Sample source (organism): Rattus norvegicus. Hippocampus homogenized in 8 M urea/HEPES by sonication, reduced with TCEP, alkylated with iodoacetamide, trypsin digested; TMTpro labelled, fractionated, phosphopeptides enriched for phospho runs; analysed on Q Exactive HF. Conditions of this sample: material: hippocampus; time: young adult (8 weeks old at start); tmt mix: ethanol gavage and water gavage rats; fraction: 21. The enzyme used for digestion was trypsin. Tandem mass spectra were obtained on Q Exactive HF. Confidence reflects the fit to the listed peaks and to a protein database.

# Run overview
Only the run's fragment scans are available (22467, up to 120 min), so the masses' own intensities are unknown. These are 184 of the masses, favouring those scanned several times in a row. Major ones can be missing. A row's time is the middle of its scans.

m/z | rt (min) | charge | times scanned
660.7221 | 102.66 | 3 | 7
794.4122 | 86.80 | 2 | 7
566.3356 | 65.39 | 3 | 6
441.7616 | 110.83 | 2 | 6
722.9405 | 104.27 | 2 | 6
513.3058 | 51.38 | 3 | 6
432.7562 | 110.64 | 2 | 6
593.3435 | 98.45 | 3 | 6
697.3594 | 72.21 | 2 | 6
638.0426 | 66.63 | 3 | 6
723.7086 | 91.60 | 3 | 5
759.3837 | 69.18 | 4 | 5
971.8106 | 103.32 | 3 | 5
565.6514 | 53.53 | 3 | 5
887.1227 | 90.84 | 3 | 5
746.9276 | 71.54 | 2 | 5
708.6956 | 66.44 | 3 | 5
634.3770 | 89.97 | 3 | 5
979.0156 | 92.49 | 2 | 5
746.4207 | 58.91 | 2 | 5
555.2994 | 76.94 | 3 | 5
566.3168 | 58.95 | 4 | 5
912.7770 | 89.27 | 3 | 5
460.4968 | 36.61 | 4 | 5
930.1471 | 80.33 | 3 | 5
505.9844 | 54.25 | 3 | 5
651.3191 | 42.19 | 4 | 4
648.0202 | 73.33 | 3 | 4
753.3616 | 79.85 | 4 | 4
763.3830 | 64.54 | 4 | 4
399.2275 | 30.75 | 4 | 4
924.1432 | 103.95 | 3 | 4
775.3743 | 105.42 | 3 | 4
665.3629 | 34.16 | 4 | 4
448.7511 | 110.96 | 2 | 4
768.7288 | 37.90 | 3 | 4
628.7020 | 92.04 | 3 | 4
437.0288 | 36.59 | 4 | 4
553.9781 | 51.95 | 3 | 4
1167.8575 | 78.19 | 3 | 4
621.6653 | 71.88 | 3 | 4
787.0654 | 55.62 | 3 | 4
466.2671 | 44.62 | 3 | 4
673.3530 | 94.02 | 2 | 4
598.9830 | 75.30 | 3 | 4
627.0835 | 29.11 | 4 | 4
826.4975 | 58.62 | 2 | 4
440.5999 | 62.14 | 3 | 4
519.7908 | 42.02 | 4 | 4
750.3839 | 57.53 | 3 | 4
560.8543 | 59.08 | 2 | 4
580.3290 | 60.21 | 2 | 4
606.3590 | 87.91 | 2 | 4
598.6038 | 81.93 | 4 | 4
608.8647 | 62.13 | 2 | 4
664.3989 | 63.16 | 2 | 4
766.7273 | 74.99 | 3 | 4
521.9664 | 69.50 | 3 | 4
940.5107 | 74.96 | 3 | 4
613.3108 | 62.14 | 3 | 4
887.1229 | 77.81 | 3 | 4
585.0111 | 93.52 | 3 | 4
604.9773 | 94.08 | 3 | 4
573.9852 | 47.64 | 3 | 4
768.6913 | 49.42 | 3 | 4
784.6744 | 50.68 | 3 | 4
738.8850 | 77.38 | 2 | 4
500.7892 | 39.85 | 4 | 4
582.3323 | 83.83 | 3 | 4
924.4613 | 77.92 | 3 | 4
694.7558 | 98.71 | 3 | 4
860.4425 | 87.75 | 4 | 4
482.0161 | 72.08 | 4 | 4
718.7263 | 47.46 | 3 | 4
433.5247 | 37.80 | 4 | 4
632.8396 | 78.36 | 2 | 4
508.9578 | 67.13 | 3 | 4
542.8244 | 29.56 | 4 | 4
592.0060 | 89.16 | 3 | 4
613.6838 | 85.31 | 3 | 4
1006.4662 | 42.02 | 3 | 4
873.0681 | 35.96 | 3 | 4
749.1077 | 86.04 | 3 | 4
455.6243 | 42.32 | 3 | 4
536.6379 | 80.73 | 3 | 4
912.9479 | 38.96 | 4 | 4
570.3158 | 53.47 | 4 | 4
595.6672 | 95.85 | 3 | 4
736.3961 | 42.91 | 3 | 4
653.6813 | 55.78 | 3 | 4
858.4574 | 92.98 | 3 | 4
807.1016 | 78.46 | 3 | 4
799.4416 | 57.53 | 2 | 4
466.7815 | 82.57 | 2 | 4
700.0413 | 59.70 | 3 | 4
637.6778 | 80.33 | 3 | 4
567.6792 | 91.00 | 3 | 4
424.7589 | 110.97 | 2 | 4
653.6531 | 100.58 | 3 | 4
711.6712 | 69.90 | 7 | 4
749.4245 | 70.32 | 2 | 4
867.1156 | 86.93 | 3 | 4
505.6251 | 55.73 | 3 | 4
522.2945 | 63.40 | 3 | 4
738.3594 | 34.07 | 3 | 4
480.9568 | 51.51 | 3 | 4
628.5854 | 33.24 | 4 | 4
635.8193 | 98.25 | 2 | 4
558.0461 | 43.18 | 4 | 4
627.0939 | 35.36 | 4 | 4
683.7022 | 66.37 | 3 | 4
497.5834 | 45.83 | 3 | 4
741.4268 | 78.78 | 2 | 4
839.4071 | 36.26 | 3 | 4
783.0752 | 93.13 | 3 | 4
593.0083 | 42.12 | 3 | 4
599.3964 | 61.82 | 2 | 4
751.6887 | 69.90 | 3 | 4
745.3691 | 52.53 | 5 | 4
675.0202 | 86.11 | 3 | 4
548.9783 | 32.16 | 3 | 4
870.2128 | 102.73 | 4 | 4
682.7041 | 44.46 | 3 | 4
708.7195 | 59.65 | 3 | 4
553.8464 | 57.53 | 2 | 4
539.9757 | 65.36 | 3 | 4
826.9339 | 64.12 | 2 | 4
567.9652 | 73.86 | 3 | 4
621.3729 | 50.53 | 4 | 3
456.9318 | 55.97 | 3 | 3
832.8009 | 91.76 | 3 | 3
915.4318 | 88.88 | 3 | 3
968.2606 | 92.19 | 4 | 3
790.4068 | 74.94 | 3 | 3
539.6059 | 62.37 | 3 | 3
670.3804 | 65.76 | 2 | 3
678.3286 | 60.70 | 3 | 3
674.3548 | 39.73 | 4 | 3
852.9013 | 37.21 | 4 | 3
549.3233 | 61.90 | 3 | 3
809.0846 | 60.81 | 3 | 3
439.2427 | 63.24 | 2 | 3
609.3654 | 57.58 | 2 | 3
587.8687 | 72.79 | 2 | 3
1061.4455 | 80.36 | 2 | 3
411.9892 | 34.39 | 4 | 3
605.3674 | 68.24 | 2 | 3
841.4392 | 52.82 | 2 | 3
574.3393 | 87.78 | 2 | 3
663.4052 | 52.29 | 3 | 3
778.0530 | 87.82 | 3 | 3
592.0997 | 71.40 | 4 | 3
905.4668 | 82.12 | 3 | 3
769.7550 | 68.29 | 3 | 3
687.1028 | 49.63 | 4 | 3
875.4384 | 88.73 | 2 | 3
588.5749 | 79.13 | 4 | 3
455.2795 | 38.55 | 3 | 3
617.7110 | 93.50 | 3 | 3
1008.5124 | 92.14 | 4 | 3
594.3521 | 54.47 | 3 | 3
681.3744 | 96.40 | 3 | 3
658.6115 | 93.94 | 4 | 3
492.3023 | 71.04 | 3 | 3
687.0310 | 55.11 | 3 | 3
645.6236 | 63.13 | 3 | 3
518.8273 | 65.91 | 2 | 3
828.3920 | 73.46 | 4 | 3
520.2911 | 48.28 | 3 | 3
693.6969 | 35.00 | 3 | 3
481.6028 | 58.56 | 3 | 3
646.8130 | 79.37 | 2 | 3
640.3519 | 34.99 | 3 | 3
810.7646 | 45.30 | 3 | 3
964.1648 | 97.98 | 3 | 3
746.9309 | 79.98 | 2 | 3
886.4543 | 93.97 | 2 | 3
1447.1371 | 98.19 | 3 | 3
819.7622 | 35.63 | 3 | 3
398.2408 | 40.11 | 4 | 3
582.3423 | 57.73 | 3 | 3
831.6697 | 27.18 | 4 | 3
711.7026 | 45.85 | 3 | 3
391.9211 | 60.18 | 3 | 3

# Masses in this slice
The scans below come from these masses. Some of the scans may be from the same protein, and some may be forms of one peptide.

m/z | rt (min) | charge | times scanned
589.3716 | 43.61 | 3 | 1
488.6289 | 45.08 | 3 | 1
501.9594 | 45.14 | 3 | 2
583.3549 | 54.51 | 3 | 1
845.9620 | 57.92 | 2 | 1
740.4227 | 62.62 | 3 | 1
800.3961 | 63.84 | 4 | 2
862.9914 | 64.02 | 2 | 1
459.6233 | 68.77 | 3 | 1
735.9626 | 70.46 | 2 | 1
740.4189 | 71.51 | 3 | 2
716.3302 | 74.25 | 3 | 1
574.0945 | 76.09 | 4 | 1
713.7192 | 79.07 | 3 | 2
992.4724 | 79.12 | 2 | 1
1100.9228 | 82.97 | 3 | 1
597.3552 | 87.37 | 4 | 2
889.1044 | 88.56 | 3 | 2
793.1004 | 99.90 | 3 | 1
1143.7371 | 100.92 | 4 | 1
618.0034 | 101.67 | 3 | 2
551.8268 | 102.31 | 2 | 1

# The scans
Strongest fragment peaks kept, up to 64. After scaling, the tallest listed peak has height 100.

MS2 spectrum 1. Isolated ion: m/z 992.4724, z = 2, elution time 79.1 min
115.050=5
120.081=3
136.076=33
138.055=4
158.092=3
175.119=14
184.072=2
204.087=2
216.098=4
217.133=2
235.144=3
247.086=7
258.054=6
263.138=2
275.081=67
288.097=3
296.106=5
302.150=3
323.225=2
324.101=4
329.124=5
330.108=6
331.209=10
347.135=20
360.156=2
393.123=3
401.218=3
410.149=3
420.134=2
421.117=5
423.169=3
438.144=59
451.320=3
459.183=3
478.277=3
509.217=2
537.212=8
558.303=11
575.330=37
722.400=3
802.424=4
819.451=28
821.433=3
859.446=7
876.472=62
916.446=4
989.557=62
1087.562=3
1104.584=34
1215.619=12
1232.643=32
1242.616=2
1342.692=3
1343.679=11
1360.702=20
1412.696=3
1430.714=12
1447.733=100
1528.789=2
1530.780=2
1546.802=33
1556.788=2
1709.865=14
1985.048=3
Peak assignments: 175.119 y1; 331.209 y3; 478.277 y4; 575.330 y5; 722.400 y6; 819.451 y7; 876.472 y8; 989.557 y9; 1104.584 y10; 1232.643 y11; 1360.702 y12; 1447.733 y13; 1546.802 y14; 1709.865 y15; 275.081 b2; 438.144 b3; 537.212 b4; 158.092 y1-NH3; 558.303 y5-NH3; 802.424 y7-NH3; 859.446 y8-NH3; 1087.562 y10-NH3; 1215.619 y11-NH3; 1342.692 y12-H2O; 1343.679 y12-NH3; 1430.714 y13-NH3; 1528.789 y14-H2O; 258.054 b2-NH3; 420.134 b3-H2O; 421.117 b3-NH3; 247.086 a2; 410.149 a3; 509.217 a4; 216.098 int. SQ; 235.144 int. YV-CO; 263.138 int. YV; 296.106 int. C(cam)Y-CO; 302.150 int. GPF; 324.101 int. C(cam)Y; 401.218 int. PFGV; 423.169 int. C(cam)YV; 459.183 int. SQQD; 120.081 Imm-F; 136.076 Imm-Y
ID: NC(cam)YVSQQDLGPFPFGVR
Assignment confidence: near certain, 99%
Source protein: Sphingomyelin phosphodiesterase 2 (Smpd2, Q9ET64)

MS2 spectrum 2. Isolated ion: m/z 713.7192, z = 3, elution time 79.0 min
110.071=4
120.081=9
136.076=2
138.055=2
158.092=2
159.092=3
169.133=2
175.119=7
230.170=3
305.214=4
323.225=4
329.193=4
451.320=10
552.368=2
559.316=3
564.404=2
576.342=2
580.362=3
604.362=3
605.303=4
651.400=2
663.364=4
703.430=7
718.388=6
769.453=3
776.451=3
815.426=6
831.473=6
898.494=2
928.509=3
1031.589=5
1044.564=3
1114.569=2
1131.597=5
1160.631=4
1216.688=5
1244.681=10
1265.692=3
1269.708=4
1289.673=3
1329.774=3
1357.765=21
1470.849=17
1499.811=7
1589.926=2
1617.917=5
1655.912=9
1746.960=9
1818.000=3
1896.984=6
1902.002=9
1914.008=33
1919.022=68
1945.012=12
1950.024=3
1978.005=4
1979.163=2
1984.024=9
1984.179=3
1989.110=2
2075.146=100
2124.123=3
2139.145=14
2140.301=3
Peak assignments: 175.119 y1; 576.342 b2; 1044.564 b6; 1131.597 b7; 1244.681 b8; 1357.765 b9; 1470.849 b10; 1617.917 b11; 1746.960 b12; 1818.000 b13; 158.092 y1-NH3; 329.193 y3-CH4SO; 605.303 y5-CH4SO; 718.388 y6-CH4SO; 831.473 y7-CH4SO; 1031.589 y9-CH4SO; 1160.631 y10-CH4SO; 1289.673 y11-CH4SO; 1499.811 y13-CH4SO; 1655.912 y14-CH4SO; 559.316 b2-NH3; 769.453 b4-NH3; 898.494 b5-NH3; 1114.569 b7-NH3; 1216.688 a8; 1329.774 a9; 1589.926 a11; 2139.145 prec; 120.081 Imm-F; 305.214 cleaved tag
ID: (tmtpro)-DRPIEESLLLFEAM(ox)R
Assignment confidence: near certain, 99%
Source protein: Glutamine--tRNA ligase (Qars1, Q66H61)

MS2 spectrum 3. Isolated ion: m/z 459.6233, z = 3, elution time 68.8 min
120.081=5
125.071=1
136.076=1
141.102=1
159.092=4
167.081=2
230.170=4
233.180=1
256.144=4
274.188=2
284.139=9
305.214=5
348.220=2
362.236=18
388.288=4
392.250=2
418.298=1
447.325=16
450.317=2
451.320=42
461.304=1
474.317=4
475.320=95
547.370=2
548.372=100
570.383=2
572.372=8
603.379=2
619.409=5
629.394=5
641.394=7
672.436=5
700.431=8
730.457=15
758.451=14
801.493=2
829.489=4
Peak assignments: 451.320 y1; 548.372 y2; 619.409 y3; 362.236 b1; 475.320 b2; 572.372 b3; 758.451 b4; 829.489 b5; 447.325 a2; 730.457 a4; 801.493 a5; 256.144 int. PW-CO; 284.139 int. PW; 159.092 Imm-W; 305.214 cleaved tag
ID: (tmtpro)-GLPWAPK(tmtpro)
Assignment confidence: near certain, 99%
Source protein: Striatin-interacting protein 1 (Strip1, G3V8E2)

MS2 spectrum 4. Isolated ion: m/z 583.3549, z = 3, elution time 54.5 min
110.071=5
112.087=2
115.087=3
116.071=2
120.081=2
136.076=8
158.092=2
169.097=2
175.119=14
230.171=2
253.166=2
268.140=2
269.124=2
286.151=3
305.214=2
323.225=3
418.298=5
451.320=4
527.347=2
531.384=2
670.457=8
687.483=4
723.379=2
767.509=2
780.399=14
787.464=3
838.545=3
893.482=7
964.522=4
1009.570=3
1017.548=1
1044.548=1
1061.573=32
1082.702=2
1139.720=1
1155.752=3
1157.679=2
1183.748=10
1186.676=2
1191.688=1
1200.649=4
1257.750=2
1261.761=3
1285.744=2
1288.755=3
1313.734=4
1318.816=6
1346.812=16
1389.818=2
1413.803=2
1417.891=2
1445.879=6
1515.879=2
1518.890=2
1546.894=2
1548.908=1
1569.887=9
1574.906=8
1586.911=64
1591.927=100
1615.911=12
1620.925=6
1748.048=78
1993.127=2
Peak assignments: 175.119 y1; 723.379 y6; 780.399 y7; 893.482 y8; 964.522 y9; 1061.573 y10; 418.298 b1; 531.384 b2; 687.483 b3; 1082.702 b8; 1183.748 b9; 1346.812 b10; 1445.879 b11; 158.092 y1-NH3; 286.151 y2-NH3; 1044.548 y10-NH3; 1200.649 y11-NH3; 1313.734 y12-NH3; 670.457 b3-NH3; 767.509 b4-NH3; 838.545 b5-NH3; 1155.752 a9; 1318.816 a10; 1417.891 a11; 1748.048 prec; 112.087 Imm-R-NH3; 136.076 Imm-Y; 305.214 cleaved tag
ID: (tmtpro)-LLRPALGGTYVQR
Assignment confidence: near certain, 99%
Source protein: Netrin G2 (Ntng2, A0A8I5ZVI0)

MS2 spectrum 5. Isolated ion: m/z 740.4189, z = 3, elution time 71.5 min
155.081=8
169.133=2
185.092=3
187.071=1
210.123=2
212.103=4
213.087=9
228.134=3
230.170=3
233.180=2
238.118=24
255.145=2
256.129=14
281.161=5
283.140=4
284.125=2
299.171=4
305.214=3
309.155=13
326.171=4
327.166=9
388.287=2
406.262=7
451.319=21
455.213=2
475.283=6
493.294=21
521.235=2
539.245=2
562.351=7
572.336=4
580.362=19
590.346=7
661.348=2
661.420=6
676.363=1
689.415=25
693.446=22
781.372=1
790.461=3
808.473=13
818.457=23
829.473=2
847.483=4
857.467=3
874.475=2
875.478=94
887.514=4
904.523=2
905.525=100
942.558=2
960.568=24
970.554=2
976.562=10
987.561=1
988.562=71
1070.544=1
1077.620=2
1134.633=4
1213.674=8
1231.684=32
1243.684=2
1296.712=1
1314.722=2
Peak assignments: 451.319 y1; 580.362 y2; 693.446 y3; 808.473 y4; 905.525 y5; 976.562 y6; 1077.620 y7; 1134.633 y8; 1231.684 y9; 406.262 b1; 493.294 b2; 590.346 b3; 689.415 b4; 818.457 b5; 875.478 b6; 988.562 b7; 1243.684 b10; 1314.722 b11; 790.461 y4-H2O; 887.514 y5-H2O; 1213.674 y9-H2O; 475.283 b2-H2O; 572.336 b3-H2O; 857.467 b6-H2O; 970.554 b7-H2O; 1296.712 b11-H2O; 562.351 a3; 661.420 a4; 847.483 a6; 960.568 a7; 155.081 int. PG; 185.092 int. SP; 187.071 int. EG; 213.087 int. PD; 238.118 int. PGT-H2O; 256.129 int. PGT; 284.125 int. APD; 326.171 int. PVE; 327.166 int. PGTA; 455.213 int. PDLE; 539.245 int. PGTAPD; 305.214 cleaved tag
ID: (tmtpro)-TSPVEGLPGTAPDLEK(tmtpro)
Assignment confidence: near certain, 99%
Source protein: Plasma membrane calcium-transporting ATPase 2 (Atp2b2, P11506)

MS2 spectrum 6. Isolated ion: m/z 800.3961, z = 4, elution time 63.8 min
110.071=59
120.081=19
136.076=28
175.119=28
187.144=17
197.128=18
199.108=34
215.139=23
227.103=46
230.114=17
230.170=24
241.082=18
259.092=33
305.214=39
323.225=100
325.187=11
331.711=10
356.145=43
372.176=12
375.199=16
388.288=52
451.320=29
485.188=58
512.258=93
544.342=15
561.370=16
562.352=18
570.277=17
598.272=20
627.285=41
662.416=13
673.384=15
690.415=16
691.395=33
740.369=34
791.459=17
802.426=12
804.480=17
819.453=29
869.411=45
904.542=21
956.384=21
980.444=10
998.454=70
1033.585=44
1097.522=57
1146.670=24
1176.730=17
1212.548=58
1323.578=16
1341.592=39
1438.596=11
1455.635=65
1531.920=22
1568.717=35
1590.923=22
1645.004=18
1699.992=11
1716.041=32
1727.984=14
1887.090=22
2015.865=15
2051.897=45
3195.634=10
Peak assignments: 175.119 y1; 375.199 y3; 512.258 y4; 627.285 y5; 740.369 y6; 869.411 y7; 998.454 y8; 1097.522 y9; 1212.548 y10; 1341.592 y11; 1455.635 y12; 1568.717 y13; 215.139 b2; 904.542 b5; 1033.585 b6; 1146.670 b7; 980.444 y8-H2O; 1323.578 y11-H2O; 1438.596 y12-NH3; 197.128 b2-H2O; 325.187 b3-H2O; 187.144 a2; 199.108 int. PE-CO; 227.103 int. PE; 230.114 int. TQ; 241.082 int. EE-H2O; 259.092 int. EE; 356.145 int. PEE; 372.176 int. EEI; 485.188 int. PEEE; 544.342 int. K(tmtpro)E-H2O; 561.370 int. QK(tmtpro); 562.352 int. K(tmtpro)E; 598.272 int. PEEEL; 662.416 int. TQK(tmtpro); 673.384 int. K(tmtpro)EE-H2O; 690.415 int. QK(tmtpro)E; 691.395 int. K(tmtpro)EE; 791.459 int. TQK(tmtpro)E; 804.480 int. K(tmtpro)EEI; 819.453 int. QK(tmtpro)EE; 110.071 Imm-H; 305.214 cleaved tag
ID: LTQK(tmtpro)EEIPEEELNEDVEEIDHAER
Assignment confidence: near certain, 99%
Source protein: Plasma membrane calcium-transporting ATPase 2 (Atp2b2, P11506)

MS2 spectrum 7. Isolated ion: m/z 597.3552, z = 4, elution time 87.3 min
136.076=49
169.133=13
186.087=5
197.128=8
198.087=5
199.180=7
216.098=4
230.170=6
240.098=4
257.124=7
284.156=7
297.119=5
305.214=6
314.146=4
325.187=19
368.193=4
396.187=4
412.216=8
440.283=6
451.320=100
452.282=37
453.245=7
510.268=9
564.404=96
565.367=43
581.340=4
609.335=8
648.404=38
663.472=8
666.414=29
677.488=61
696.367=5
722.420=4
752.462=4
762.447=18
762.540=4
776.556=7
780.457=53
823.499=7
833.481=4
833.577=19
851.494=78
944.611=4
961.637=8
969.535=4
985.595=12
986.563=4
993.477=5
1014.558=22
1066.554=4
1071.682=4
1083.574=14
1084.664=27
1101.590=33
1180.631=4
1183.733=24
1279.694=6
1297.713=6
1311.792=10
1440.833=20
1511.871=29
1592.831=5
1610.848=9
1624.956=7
Peak assignments: 451.320 y1; 564.404 y2; 677.488 y3; 776.556 y4; 833.577 y5; 961.637 y6; 452.282 b1; 565.367 b2; 666.414 b3; 780.457 b4; 851.494 b5; 1014.558 b6; 1101.590 b7; 1297.713 b9; 1610.848 b12; 944.611 y6-NH3; 648.404 b3-H2O; 762.447 b4-H2O; 833.481 b5-H2O; 1083.574 b7-H2O; 1180.631 b8-H2O; 1279.694 b9-H2O; 1592.831 b12-H2O; 752.462 a4; 823.499 a5; 986.563 a6; 169.133 int. PV-CO; 186.087 int. NA; 197.128 int. PV; 198.087 int. TN-H2O; 216.098 int. TN; 257.124 int. QQ; 314.146 int. QQG; 325.187 int. PVQ; 412.216 int. SPVQ; 453.245 int. PVQQ; 510.268 int. PVQQG; 609.335 int. PVQQGV; 136.076 Imm-Y; 305.214 cleaved tag
ID: (tmtpro)-FLTNAYSPVQQGVIIK(tmtpro)
Assignment confidence: near certain, 99%
Source protein: PiggyBac transposable element derived 5 (Pgbd5, D3ZSZ4)

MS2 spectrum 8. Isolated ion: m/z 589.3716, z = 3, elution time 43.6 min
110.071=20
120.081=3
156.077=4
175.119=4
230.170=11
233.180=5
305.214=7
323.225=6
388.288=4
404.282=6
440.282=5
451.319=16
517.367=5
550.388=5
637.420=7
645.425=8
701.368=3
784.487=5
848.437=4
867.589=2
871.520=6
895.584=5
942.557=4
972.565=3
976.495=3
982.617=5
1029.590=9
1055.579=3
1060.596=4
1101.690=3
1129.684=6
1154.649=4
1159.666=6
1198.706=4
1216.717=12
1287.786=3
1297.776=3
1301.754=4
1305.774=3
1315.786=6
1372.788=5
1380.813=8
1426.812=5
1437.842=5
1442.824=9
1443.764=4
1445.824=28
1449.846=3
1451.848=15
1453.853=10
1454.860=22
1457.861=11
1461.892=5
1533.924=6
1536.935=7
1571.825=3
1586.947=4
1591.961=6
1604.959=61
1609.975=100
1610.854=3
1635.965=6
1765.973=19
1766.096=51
Peak assignments: 451.319 y1; 550.388 y2; 637.420 y3; 784.487 y4; 871.520 y5; 942.557 y6; 1029.590 y7; 895.584 b3; 982.617 b4; 1129.684 b5; 1216.717 b6; 1315.786 b7; 1198.706 b6-H2O; 1297.776 b7-H2O; 867.589 a3; 1101.690 a5; 1287.786 a7; 1766.096 prec; 120.081 Imm-F; 305.214 cleaved tag
ID: (tmtpro)-K(tmtpro)SASFSVK(tmtpro)
Assignment confidence: near certain, 99%
Source protein: Calmodulin-regulated spectrin-associated protein 2 (Camsap2, D4AEC2)

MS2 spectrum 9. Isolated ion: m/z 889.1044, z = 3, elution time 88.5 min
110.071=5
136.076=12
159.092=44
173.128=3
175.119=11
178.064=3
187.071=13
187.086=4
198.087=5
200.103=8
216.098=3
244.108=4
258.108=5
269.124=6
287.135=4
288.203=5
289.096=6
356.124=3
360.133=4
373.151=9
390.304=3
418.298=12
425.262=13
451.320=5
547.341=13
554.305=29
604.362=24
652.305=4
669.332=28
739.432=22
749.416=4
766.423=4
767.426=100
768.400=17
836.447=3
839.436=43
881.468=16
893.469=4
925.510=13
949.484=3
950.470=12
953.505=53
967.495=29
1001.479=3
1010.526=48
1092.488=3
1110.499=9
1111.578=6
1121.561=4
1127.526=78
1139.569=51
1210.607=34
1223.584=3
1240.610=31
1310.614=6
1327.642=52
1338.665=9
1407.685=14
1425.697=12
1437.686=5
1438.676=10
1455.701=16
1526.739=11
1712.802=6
Peak assignments: 175.119 y1; 288.203 y2; 425.262 y3; 554.305 y4; 669.332 y5; 768.400 y6; 839.436 y7; 967.495 y8; 1127.526 y9; 1240.610 y10; 1327.642 y11; 1455.701 y12; 1526.739 y13; 1712.802 y15; 418.298 b1; 547.341 b2; 604.362 b3; 767.426 b4; 953.505 b5; 1010.526 b6; 1139.569 b7; 1210.607 b8; 1338.665 b9; 1425.697 b10; 652.305 y5-NH3; 949.484 y8-H2O; 950.470 y8-NH3; 1110.499 y9-NH3; 1223.584 y10-NH3; 1310.614 y11-NH3; 1437.686 y12-H2O; 1438.676 y12-NH3; 749.416 b4-H2O; 1121.561 b7-H2O; 1407.685 b10-H2O; 390.304 a1; 739.432 a4; 925.510 a5; 1111.578 a7; 187.071 int. EG; 198.087 int. QS-H2O; 200.103 int. AQ; 216.098 int. QS; 244.108 int. WG; 258.108 int. GEA; 269.124 int. AQS-H2O; 287.135 int. AQS; 289.096 int. C(cam)Q; 360.133 int. C(cam)QA; 373.151 int. WGE; 110.071 Imm-H; 136.076 Imm-Y; 159.092 Imm-W
ID: (tmtpro)-LEGYWGEAQSLC(cam)QAVDEHLR
Assignment confidence: near certain, 99%
Source protein: Neurabin-2 (Ppp1r9b, O35274)

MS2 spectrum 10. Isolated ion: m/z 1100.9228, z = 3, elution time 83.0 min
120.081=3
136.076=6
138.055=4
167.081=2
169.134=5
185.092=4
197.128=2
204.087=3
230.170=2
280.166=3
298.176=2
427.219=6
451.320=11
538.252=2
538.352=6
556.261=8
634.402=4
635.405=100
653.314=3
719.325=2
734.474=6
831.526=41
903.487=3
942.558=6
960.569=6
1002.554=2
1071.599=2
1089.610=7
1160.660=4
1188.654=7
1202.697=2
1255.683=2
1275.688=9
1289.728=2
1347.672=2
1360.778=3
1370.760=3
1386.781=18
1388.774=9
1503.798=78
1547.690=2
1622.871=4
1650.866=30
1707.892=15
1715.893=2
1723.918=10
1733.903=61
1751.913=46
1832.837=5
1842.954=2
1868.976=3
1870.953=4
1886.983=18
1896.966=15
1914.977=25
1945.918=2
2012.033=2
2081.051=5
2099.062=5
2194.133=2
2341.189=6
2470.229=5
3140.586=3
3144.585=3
Peak assignments: 451.320 y1; 538.352 y2; 635.405 y3; 734.474 y4; 831.526 y5; 960.569 y6; 1089.610 y7; 1202.697 y8; 1289.728 y9; 1386.781 y10; 903.487 b5; 1002.554 b6; 1188.654 b8; 1275.688 b9; 1388.774 b10; 1503.798 b11; 1650.866 b12; 1751.913 b13; 1914.977 b14; 2012.033 b15; 2099.062 b16; 2341.189 b18; 2470.229 b19; 942.558 y6-H2O; 1071.599 y7-H2O; 1370.760 b10-H2O; 1733.903 b13-H2O; 1896.966 b14-H2O; 2081.051 b16-H2O; 2194.133 b17-H2O; 1160.660 a8; 1360.778 a10; 1622.871 a12; 1723.918 a13; 1886.983 a14; 167.081 int. PS-H2O; 169.134 int. PV-CO; 185.092 int. PS; 197.128 int. PV; 280.166 int. PSL-H2O; 298.176 int. PSL; 427.219 int. PSLE; 556.261 int. PSLEE; 653.314 int. PSLEEP; 120.081 Imm-F; 136.076 Imm-Y
ID: (tmtpro)-SRPEEVSVSLDFTYPSLEEPVPSK(tmtpro)
Assignment confidence: near certain, 99%
Source protein: Ubiquitin carboxyl-terminal hydrolase 8 (Usp8, D3ZN39)

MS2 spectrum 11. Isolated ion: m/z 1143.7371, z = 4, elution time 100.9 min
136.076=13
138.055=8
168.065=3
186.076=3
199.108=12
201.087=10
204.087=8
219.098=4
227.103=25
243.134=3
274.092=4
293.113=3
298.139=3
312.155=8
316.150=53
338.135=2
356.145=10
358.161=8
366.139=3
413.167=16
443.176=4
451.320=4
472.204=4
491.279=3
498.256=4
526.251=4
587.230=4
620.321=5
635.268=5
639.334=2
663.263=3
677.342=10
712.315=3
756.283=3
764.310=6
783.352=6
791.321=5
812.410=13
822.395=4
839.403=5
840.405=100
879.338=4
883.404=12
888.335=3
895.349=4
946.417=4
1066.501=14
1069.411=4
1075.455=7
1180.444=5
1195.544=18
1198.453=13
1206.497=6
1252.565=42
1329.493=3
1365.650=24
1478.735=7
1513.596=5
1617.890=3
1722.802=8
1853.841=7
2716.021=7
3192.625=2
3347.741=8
Peak assignments: 219.098 y2; 316.150 y3; 1513.596 y13; 491.279 b2; 620.321 b3; 677.342 b4; 840.405 b5; 1066.501 b7; 1195.544 b8; 1252.565 b9; 1365.650 b10; 1478.735 b11; 1722.802 b13; 1853.841 b14; 201.087 y2-H2O; 298.139 y3-H2O; 822.395 b5-H2O; 812.410 a5; 199.108 int. PQ(deam)-CO; 227.103 int. PQ(deam); 243.134 int. LE; 293.113 int. YE; 312.155 int. PVD; 338.135 int. PQ(deam)E-H2O; 356.145 int. PQ(deam)E; 358.161 int. LED; 413.167 int. PQ(deam)EG; 443.176 int. PSEE; 472.204 int. PSSEA; 526.251 int. PQ(deam)EGI; 635.268 int. PSSEAY; 639.334 int. PQ(deam)EGIL; 663.263 int. PSEEGY; 136.076 Imm-Y
ID: (tmtpro)-GEEGYPQ(deam)EGILEDMPVDPSSEAYEMPSEEGYQDYEPEA
Assignment confidence: very likely, 90%
Source protein: Alpha-synuclein (Snca, P37377)

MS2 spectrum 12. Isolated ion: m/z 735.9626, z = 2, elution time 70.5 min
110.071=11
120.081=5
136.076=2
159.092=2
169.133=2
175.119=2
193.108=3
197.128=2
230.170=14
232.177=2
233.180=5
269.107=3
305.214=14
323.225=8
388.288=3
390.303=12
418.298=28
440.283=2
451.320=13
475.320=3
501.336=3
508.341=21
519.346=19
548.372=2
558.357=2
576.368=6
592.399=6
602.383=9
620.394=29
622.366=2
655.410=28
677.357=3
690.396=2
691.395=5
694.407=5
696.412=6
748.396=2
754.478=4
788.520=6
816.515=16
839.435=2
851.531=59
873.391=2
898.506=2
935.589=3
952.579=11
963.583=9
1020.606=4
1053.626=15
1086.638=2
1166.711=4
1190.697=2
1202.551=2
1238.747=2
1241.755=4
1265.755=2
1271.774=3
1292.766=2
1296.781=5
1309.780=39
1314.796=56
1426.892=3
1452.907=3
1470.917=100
Peak assignments: 451.320 y1; 508.341 y2; 655.410 y3; 754.478 y4; 851.531 y5; 952.579 y6; 1053.626 y7; 418.298 b1; 519.346 b2; 620.394 b3; 816.515 b5; 963.583 b6; 1020.606 b7; 501.336 b2-H2O; 602.383 b3-H2O; 390.303 a1; 592.399 a3; 788.520 a5; 935.589 a6; 1470.917 prec; 169.133 int. PV-CO; 197.128 int. PV; 120.081 Imm-F; 305.214 cleaved tag
ID: (tmtpro)-LTTPVFGK(tmtpro)
Assignment confidence: near certain, 99%
Source protein: Lanosterol 14-alpha demethylase (Cyp51a1, Q64654)

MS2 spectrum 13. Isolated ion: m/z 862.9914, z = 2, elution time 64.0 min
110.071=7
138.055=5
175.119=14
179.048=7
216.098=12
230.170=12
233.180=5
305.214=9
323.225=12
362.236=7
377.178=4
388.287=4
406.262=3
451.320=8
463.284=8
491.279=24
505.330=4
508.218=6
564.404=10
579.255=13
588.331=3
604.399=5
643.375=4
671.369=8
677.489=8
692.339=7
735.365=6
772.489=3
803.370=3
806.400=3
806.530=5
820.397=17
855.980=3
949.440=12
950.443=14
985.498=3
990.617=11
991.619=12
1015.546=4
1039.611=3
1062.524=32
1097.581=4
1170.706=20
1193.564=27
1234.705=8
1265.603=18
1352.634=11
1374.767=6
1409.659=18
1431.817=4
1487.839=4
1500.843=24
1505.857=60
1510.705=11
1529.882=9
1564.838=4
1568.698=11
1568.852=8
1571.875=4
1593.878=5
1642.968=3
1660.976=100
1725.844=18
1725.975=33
Peak assignments: 564.404 y2; 677.489 y3; 806.530 y4; 990.617 y6; 1234.705 y8; 362.236 b1; 491.279 b2; 588.331 b3; 735.365 b4; 1593.878 b9; 1170.706 y8-CH4SO; 671.369 b4-CH4SO; 1097.581 b8-CH4SO; 1529.882 b9-CH4SO; 463.284 a2; 305.214 cleaved tag; 991.619 y6 M+1
ID: (tmtpro)-GEPM(ox)PSELK(tmtpro)L
Assignment confidence: very likely, 90%
Source protein: Glyoxylate reductase/hydroxypyruvate reductase (Grhpr, A0A8J8XIM5)

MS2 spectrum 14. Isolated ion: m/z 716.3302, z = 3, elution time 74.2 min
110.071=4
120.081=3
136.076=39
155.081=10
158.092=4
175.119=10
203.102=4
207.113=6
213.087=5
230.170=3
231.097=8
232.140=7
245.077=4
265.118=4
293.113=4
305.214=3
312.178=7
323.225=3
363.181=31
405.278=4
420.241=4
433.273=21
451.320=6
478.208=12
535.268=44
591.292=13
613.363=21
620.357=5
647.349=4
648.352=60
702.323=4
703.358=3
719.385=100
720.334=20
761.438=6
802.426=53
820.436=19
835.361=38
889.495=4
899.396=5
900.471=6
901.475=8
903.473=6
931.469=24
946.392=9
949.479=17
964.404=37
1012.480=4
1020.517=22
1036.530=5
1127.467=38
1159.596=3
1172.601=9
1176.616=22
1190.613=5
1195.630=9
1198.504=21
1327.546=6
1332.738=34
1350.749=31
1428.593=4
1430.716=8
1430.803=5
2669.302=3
Peak assignments: 175.119 y1; 232.140 y2; 363.181 y3; 478.208 y4; 591.292 y5; 720.334 y6; 835.361 y7; 964.404 y8; 1127.467 y9; 1198.504 y10; 1327.546 y11; 1428.593 y12; 420.241 b1; 535.268 b2; 648.352 b3; 719.385 b4; 820.436 b5; 949.479 b6; 1020.517 b7; 158.092 y1-NH3; 231.097 y4-NH3++; 702.323 y6-H2O; 946.392 y8-H2O; 802.426 b5-H2O; 931.469 b6-H2O; 620.357 a3; 245.077 int. ED; 265.118 int. YE-CO; 293.113 int. YE; 136.076 Imm-Y; 305.214 cleaved tag
ID: (tmtpro)-DDIATEAYEDELDMGR
Assignment confidence: near certain, 99%
Source protein: Metabotropic glycine receptor (Gpr158, D4A6L0)

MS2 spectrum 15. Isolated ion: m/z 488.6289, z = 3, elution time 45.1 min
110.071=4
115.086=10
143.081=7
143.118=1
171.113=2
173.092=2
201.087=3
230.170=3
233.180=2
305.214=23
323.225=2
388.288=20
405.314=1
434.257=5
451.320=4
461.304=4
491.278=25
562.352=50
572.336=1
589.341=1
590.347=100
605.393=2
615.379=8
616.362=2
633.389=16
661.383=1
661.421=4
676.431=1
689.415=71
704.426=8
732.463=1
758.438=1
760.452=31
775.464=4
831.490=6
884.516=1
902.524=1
Peak assignments: 451.320 y1; 562.352 y2; 633.389 y3; 704.426 y4; 775.464 y5; 434.257 b1; 491.278 b2; 590.347 b3; 689.415 b4; 760.452 b5; 831.490 b6; 902.524 b7; 615.379 y3-H2O; 616.362 y3-NH3; 758.438 y5-NH3; 572.336 b3-H2O; 884.516 b7-H2O; 661.421 a4; 115.086 int. AA-CO; 143.081 int. AA; 143.118 int. VA-CO; 171.113 int. VA; 305.214 cleaved tag
ID: (tmtpro)-EGVVAAAE(-h2o)K(tmtpro)
Assignment confidence: very likely, 90%
Source protein: Alpha-synuclein (Snca, P37377) (or a close relative)

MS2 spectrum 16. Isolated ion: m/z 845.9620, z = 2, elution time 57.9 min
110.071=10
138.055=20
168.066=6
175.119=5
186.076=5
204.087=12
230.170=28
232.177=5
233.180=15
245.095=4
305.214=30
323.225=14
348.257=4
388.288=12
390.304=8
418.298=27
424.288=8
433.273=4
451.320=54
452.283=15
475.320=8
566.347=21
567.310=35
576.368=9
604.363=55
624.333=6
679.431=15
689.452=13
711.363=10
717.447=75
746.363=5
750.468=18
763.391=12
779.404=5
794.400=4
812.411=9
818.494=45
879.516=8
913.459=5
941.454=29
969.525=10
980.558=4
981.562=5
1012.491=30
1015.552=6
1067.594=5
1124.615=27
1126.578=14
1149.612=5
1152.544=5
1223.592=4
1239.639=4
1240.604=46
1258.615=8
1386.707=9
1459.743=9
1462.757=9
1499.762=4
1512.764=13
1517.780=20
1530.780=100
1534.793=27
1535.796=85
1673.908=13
Peak assignments: 451.320 y1; 566.347 y2; 679.431 y3; 750.468 y4; 879.516 y5; 980.558 y6; 1067.594 y7; 1124.615 y8; 1239.639 y9; 452.283 b1; 567.310 b2; 624.333 b3; 711.363 b4; 812.411 b5; 941.454 b6; 1012.491 b7; 1240.604 b9; 794.400 b5-H2O; 424.288 a1; 913.459 a6; 305.214 cleaved tag; 981.562 y6 M+1
ID: (tmtpro)-FN(deam)GSTEALDK(tmtpro)
Assignment confidence: near certain, 99%
Source protein: Neurabin-2 (Ppp1r9b, O35274)

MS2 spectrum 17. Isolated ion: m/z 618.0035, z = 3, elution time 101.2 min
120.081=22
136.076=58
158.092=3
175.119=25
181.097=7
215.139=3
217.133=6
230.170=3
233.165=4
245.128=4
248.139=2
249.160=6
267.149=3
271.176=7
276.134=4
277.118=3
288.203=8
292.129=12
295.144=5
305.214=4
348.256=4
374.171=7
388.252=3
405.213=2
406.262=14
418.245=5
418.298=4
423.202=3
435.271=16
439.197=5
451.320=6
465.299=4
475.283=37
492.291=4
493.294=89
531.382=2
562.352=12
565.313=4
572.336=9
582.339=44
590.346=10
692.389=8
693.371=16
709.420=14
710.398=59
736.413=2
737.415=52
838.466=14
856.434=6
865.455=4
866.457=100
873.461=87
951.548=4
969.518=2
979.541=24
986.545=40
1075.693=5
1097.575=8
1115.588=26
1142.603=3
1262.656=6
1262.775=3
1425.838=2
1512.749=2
Peak assignments: 175.119 y1; 288.203 y2; 435.271 y3; 582.339 y4; 710.398 y5; 873.461 y6; 986.545 y7; 1115.588 y8; 1262.656 y9; 406.262 b1; 493.294 b2; 590.346 b3; 737.415 b4; 866.457 b5; 979.541 b6; 1142.603 b7; 158.092 y1-NH3; 271.176 y2-NH3; 418.245 y3-NH3; 565.313 y4-NH3; 693.371 y5-NH3; 856.434 y6-NH3; 969.518 y7-NH3; 1097.575 y8-H2O; 475.283 b2-H2O; 572.336 b3-H2O; 465.299 a2; 562.352 a3; 709.420 a4; 838.466 a5; 951.548 a6; 217.133 int. PF-CO; 245.128 int. PF; 248.139 int. QF-CO; 267.149 int. FF-CO; 276.134 int. QF; 277.118 int. FE; 292.129 int. YQ; 295.144 int. FF; 374.171 int. PFE; 405.213 int. LYQ; 423.202 int. QFF; 439.197 int. YQF; 120.081 Imm-F; 136.076 Imm-Y; 305.214 cleaved tag
ID: (tmtpro)-TSPFELYQFFIR
Assignment confidence: near certain, 99%
Source protein: Tyrosine--tRNA ligase, mitochondrial (Yars2, Q5I0L3)

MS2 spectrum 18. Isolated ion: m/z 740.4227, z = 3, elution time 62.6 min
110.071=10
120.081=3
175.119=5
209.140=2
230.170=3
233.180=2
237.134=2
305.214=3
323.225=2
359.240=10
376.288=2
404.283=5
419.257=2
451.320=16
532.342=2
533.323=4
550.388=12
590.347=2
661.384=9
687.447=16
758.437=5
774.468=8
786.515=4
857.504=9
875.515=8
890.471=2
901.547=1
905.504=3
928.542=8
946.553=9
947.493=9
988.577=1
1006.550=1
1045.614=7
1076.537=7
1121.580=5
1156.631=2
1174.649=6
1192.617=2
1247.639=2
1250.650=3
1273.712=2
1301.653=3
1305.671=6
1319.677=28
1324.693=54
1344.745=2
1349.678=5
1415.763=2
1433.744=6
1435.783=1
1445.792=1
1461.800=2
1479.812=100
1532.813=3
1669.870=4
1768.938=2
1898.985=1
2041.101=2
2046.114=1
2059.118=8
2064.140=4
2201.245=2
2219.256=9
Peak assignments: 451.320 y1; 550.388 y2; 687.447 y3; 786.515 y4; 901.547 y5; 988.577 y6; 1273.712 y9; 1344.745 y10; 1445.792 y11; 419.257 b1; 532.342 b2; 661.384 b3; 774.468 b4; 875.515 b5; 946.553 b6; 1045.614 b7; 1433.744 b11; 1532.813 b12; 1669.870 b13; 1768.938 b14; 857.504 b5-H2O; 928.542 b6-H2O; 2219.256 prec; 110.071 Imm-H; 305.214 cleaved tag
ID: (tmtpro)-NLELTAVEGSDVHVK(tmtpro)
Assignment confidence: near certain, 99%
Source protein: Enoyl-[acyl-carrier-protein] reductase, mitochondrial (Mecr, Q9Z311)

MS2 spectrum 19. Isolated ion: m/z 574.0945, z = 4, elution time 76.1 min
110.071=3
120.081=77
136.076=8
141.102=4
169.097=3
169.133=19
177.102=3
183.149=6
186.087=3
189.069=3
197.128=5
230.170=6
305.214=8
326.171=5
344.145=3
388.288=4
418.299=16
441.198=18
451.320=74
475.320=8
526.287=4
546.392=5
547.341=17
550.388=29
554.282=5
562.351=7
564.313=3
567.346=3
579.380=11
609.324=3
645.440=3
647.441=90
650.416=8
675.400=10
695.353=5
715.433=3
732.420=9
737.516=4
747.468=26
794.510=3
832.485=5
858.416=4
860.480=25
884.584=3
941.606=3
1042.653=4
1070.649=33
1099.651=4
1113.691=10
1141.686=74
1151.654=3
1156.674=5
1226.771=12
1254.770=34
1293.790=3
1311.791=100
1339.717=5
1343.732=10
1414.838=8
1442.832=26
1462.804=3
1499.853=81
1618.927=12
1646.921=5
Peak assignments: 451.320 y1; 550.388 y2; 647.441 y3; 794.510 y4; 737.516 b1; 884.584 b2; 941.606 b3; 1070.649 b4; 1141.686 b5; 1254.770 b6; 1311.791 b7; 1442.832 b8; 1499.853 b9; 1646.921 b10; 1293.790 b7-H2O; 1042.653 a4; 1113.691 a5; 1226.771 a6; 1414.838 a8; 1618.927 a10; 169.133 int. PV-CO; 189.069 int. GM; 197.128 int. PV; 120.081 Imm-F; 305.214 cleaved tag
ID: (tmtpro)-K(tmtpro)FGEAIGMGFPVK(tmtpro)
Assignment confidence: near certain, 99%
Source protein: General transcription factor II-I (Gtf2i, Q5U2Y1)

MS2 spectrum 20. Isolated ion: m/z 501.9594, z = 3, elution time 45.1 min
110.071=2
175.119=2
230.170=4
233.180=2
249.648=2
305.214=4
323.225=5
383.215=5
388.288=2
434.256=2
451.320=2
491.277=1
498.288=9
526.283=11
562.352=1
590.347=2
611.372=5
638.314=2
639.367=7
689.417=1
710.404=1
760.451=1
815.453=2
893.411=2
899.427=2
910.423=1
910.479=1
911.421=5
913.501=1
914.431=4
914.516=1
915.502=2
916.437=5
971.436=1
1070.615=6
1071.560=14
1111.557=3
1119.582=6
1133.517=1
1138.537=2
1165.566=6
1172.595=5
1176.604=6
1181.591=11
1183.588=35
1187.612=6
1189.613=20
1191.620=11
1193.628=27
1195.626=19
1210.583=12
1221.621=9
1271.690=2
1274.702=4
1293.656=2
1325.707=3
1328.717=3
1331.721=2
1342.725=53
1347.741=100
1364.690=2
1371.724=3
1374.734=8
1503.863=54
Peak assignments: 451.320 y1; 815.453 y5; 914.516 y6; 1070.615 y8; 434.256 b1; 491.277 b2; 590.347 b3; 689.417 b4; 760.451 b5; 498.288 y7-H2O++; 562.352 a3; 1503.863 prec; 305.214 cleaved tag
ID: (tmtpro)-EGVVAAAEK(tmtpro) + a sodium ion in place of a proton (+21.982 Da) (site open)
Assignment confidence: toss-up, 40%
Source protein: Alpha-synuclein (Snca, P37377) (or a close relative), if the peptide is right

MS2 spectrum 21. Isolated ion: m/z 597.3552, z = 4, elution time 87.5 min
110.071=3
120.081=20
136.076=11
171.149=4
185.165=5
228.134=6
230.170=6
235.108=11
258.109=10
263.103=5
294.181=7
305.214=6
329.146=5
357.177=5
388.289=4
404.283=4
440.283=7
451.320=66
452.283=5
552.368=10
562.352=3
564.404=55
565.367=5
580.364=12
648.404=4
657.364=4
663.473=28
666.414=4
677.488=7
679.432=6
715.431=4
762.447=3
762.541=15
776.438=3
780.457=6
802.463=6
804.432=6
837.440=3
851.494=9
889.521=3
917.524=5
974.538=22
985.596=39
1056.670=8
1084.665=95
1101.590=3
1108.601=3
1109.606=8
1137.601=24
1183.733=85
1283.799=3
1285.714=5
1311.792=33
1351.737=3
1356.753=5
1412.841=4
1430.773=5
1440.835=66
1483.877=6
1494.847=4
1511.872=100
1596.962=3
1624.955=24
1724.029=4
The same precursor as scan 7 and at about the same time. The peaks in common include that scan's b2, b3, b4, b5, b7, y1, y2 and y3.
Peak assignments: 451.320 y1; 564.404 y2; 677.488 y3; 452.283 b1; 565.367 b2; 666.414 b3; 780.457 b4; 851.494 b5; 1101.590 b7; 648.404 b3-H2O; 762.447 b4-H2O; 120.081 Imm-F; 136.076 Imm-Y; 305.214 cleaved tag
ID: (tmtpro)-FLTNAYSPVQQGVIIK(tmtpro)
Assignment confidence: near certain, 99%
Source protein: PiggyBac transposable element derived 5 (Pgbd5, D3ZSZ4)

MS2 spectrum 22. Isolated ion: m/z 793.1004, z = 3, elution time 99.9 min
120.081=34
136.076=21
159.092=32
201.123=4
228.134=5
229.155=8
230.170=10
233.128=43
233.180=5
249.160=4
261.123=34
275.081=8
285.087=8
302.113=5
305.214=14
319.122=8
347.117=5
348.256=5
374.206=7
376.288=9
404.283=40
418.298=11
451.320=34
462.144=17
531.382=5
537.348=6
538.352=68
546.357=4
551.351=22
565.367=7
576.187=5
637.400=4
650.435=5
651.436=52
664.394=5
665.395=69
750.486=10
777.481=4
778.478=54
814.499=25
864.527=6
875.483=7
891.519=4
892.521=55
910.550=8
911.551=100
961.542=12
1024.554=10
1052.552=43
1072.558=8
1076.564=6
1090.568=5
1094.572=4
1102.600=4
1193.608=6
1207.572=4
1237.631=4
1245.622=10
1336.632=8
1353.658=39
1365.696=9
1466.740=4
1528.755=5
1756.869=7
Peak assignments: 451.320 y1; 538.352 y2; 651.436 y3; 814.499 y4; 911.551 y5; 404.283 b1; 551.351 b2; 665.395 b3; 778.478 b4; 892.521 b5; 1052.552 b6; 1353.658 b8; 1466.740 b9; 1336.632 b8-NH3; 376.288 a1; 637.400 a3; 750.486 a4; 864.527 a5; 1024.554 a6; 201.123 int. LS; 228.134 int. NL; 233.128 int. PY-CO; 261.123 int. PY; 275.081 int. NC(cam); 302.113 int. WD; 319.122 int. C(cam)W-CO; 347.117 int. C(cam)W; 374.206 int. IPY; 462.144 int. C(cam)WD; 576.187 int. NC(cam)WD; 120.081 Imm-F; 136.076 Imm-Y; 159.092 Imm-W; 305.214 cleaved tag
ID: (tmtpro)-VFNLNC(cam)WDIPYLSK(tmtpro)
Assignment confidence: near certain, 99%
Source protein: Sphingomyelin phosphodiesterase 2 (Smpd2, Q9ET64)

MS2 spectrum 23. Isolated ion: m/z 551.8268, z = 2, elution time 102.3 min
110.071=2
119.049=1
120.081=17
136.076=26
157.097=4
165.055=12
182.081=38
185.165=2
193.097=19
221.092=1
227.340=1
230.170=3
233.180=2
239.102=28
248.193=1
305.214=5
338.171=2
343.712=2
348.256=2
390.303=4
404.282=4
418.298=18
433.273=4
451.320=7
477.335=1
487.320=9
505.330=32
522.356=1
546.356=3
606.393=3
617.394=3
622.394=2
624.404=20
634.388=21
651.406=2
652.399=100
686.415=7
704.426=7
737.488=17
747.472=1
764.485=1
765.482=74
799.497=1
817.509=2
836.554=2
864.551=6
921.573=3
Peak assignments: 182.081 y1; 239.102 y2; 338.171 y3; 418.298 b1; 505.330 b2; 652.399 b3; 765.482 b4; 864.551 b5; 921.573 b6; 221.092 y2-H2O; 487.320 b2-H2O; 634.388 b3-H2O; 747.472 b4-H2O; 390.303 a1; 477.335 a2; 624.404 a3; 737.488 a4; 836.554 a5; 157.097 int. VG; 120.081 Imm-F; 136.076 Imm-Y; 305.214 cleaved tag
ID: (tmtpro)-LSFLVGY
Assignment confidence: near certain, 99%
Source protein: Glutamine--tRNA ligase (Qars1, Q66H61)

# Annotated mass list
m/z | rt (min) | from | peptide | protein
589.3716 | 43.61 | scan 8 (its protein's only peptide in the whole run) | (tmtpro)-K(tmtpro)SASFSVK(tmtpro) | Camsap2 (rests on one peptide)
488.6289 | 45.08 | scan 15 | (tmtpro)-EGVVAAAE(-h2o)K(tmtpro) | Snca (or a close relative)
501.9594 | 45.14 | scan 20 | (tmtpro)-EGVVAAAEK(tmtpro) with a sodium ion in place of a proton (+21.982 Da) (unlocalised) (only a guess) | Snca (or a close relative), if the peptide is right
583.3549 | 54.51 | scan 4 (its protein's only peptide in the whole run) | (tmtpro)-LLRPALGGTYVQR | Ntng2 (rests on one peptide)
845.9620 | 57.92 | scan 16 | (tmtpro)-FN(deam)GSTEALDK(tmtpro) | Ppp1r9b
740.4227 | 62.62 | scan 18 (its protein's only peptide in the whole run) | (tmtpro)-NLELTAVEGSDVHVK(tmtpro) | Mecr (rests on one peptide)
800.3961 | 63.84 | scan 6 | LTQK(tmtpro)EEIPEEELNEDVEEIDHAER | Atp2b2
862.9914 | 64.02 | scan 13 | (tmtpro)-GEPM(ox)PSELK(tmtpro)L | Grhpr
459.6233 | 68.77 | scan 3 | (tmtpro)-GLPWAPK(tmtpro) | Strip1
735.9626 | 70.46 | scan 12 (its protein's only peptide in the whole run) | (tmtpro)-LTTPVFGK(tmtpro) | Cyp51a1 (rests on one peptide)
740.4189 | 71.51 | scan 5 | (tmtpro)-TSPVEGLPGTAPDLEK(tmtpro) | Atp2b2
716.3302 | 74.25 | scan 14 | (tmtpro)-DDIATEAYEDELDMGR | Gpr158
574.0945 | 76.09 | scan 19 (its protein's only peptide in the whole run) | (tmtpro)-K(tmtpro)FGEAIGMGFPVK(tmtpro) | Gtf2i (rests on one peptide)
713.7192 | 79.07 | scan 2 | (tmtpro)-DRPIEESLLLFEAM(ox)R | Qars1
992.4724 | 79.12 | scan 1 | NC(cam)YVSQQDLGPFPFGVR | Smpd2
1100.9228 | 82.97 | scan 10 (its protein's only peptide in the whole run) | (tmtpro)-SRPEEVSVSLDFTYPSLEEPVPSK(tmtpro) | Usp8 (rests on one peptide)
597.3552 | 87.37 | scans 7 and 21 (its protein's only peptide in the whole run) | (tmtpro)-FLTNAYSPVQQGVIIK(tmtpro) | Pgbd5 (rests on one peptide)
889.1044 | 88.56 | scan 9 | (tmtpro)-LEGYWGEAQSLC(cam)QAVDEHLR | Ppp1r9b
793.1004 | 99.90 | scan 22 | (tmtpro)-VFNLNC(cam)WDIPYLSK(tmtpro) | Smpd2
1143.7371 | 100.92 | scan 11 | (tmtpro)-GEEGYPQ(deam)EGILEDMPVDPSSEAYEMPSEEGYQDYEPEA | Snca
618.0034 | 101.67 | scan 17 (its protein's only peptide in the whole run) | (tmtpro)-TSPFELYQFFIR | Yars2 (rests on one peptide)
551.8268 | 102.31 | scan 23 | (tmtpro)-LSFLVGY | Qars1

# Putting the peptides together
- Scans 1 and 22: 2 peptides of Sphingomyelin phosphodiesterase 2 (Smpd2, Q9ET64). These scans cover residues 11-24 and 220-236 of its 422 residues.
- Scans 2 and 23: 2 peptides of Glutamine--tRNA ligase (Qars1, Q66H61). These scans cover residues 69-75 and 377-391 of its 775 residues.
- Scans 5 and 6: 2 peptides of Plasma membrane calcium-transporting ATPase 2 (Atp2b2, P11506). These scans cover residues 62-77 and 1098-1121 of its 1243 residues.
- Scans 9 and 16: 2 peptides of Neurabin-2 (Ppp1r9b, O35274). These scans cover residues 189-198 and 723-742 of its 817 residues.
- Scans 11 and 15: 2 peptides of Alpha-synuclein (Snca, P37377). These scans cover residues 13-21 and 103-140 of its 140 residues. 1 of the peptides could also come from a close relative. Scan 20 may belong here too.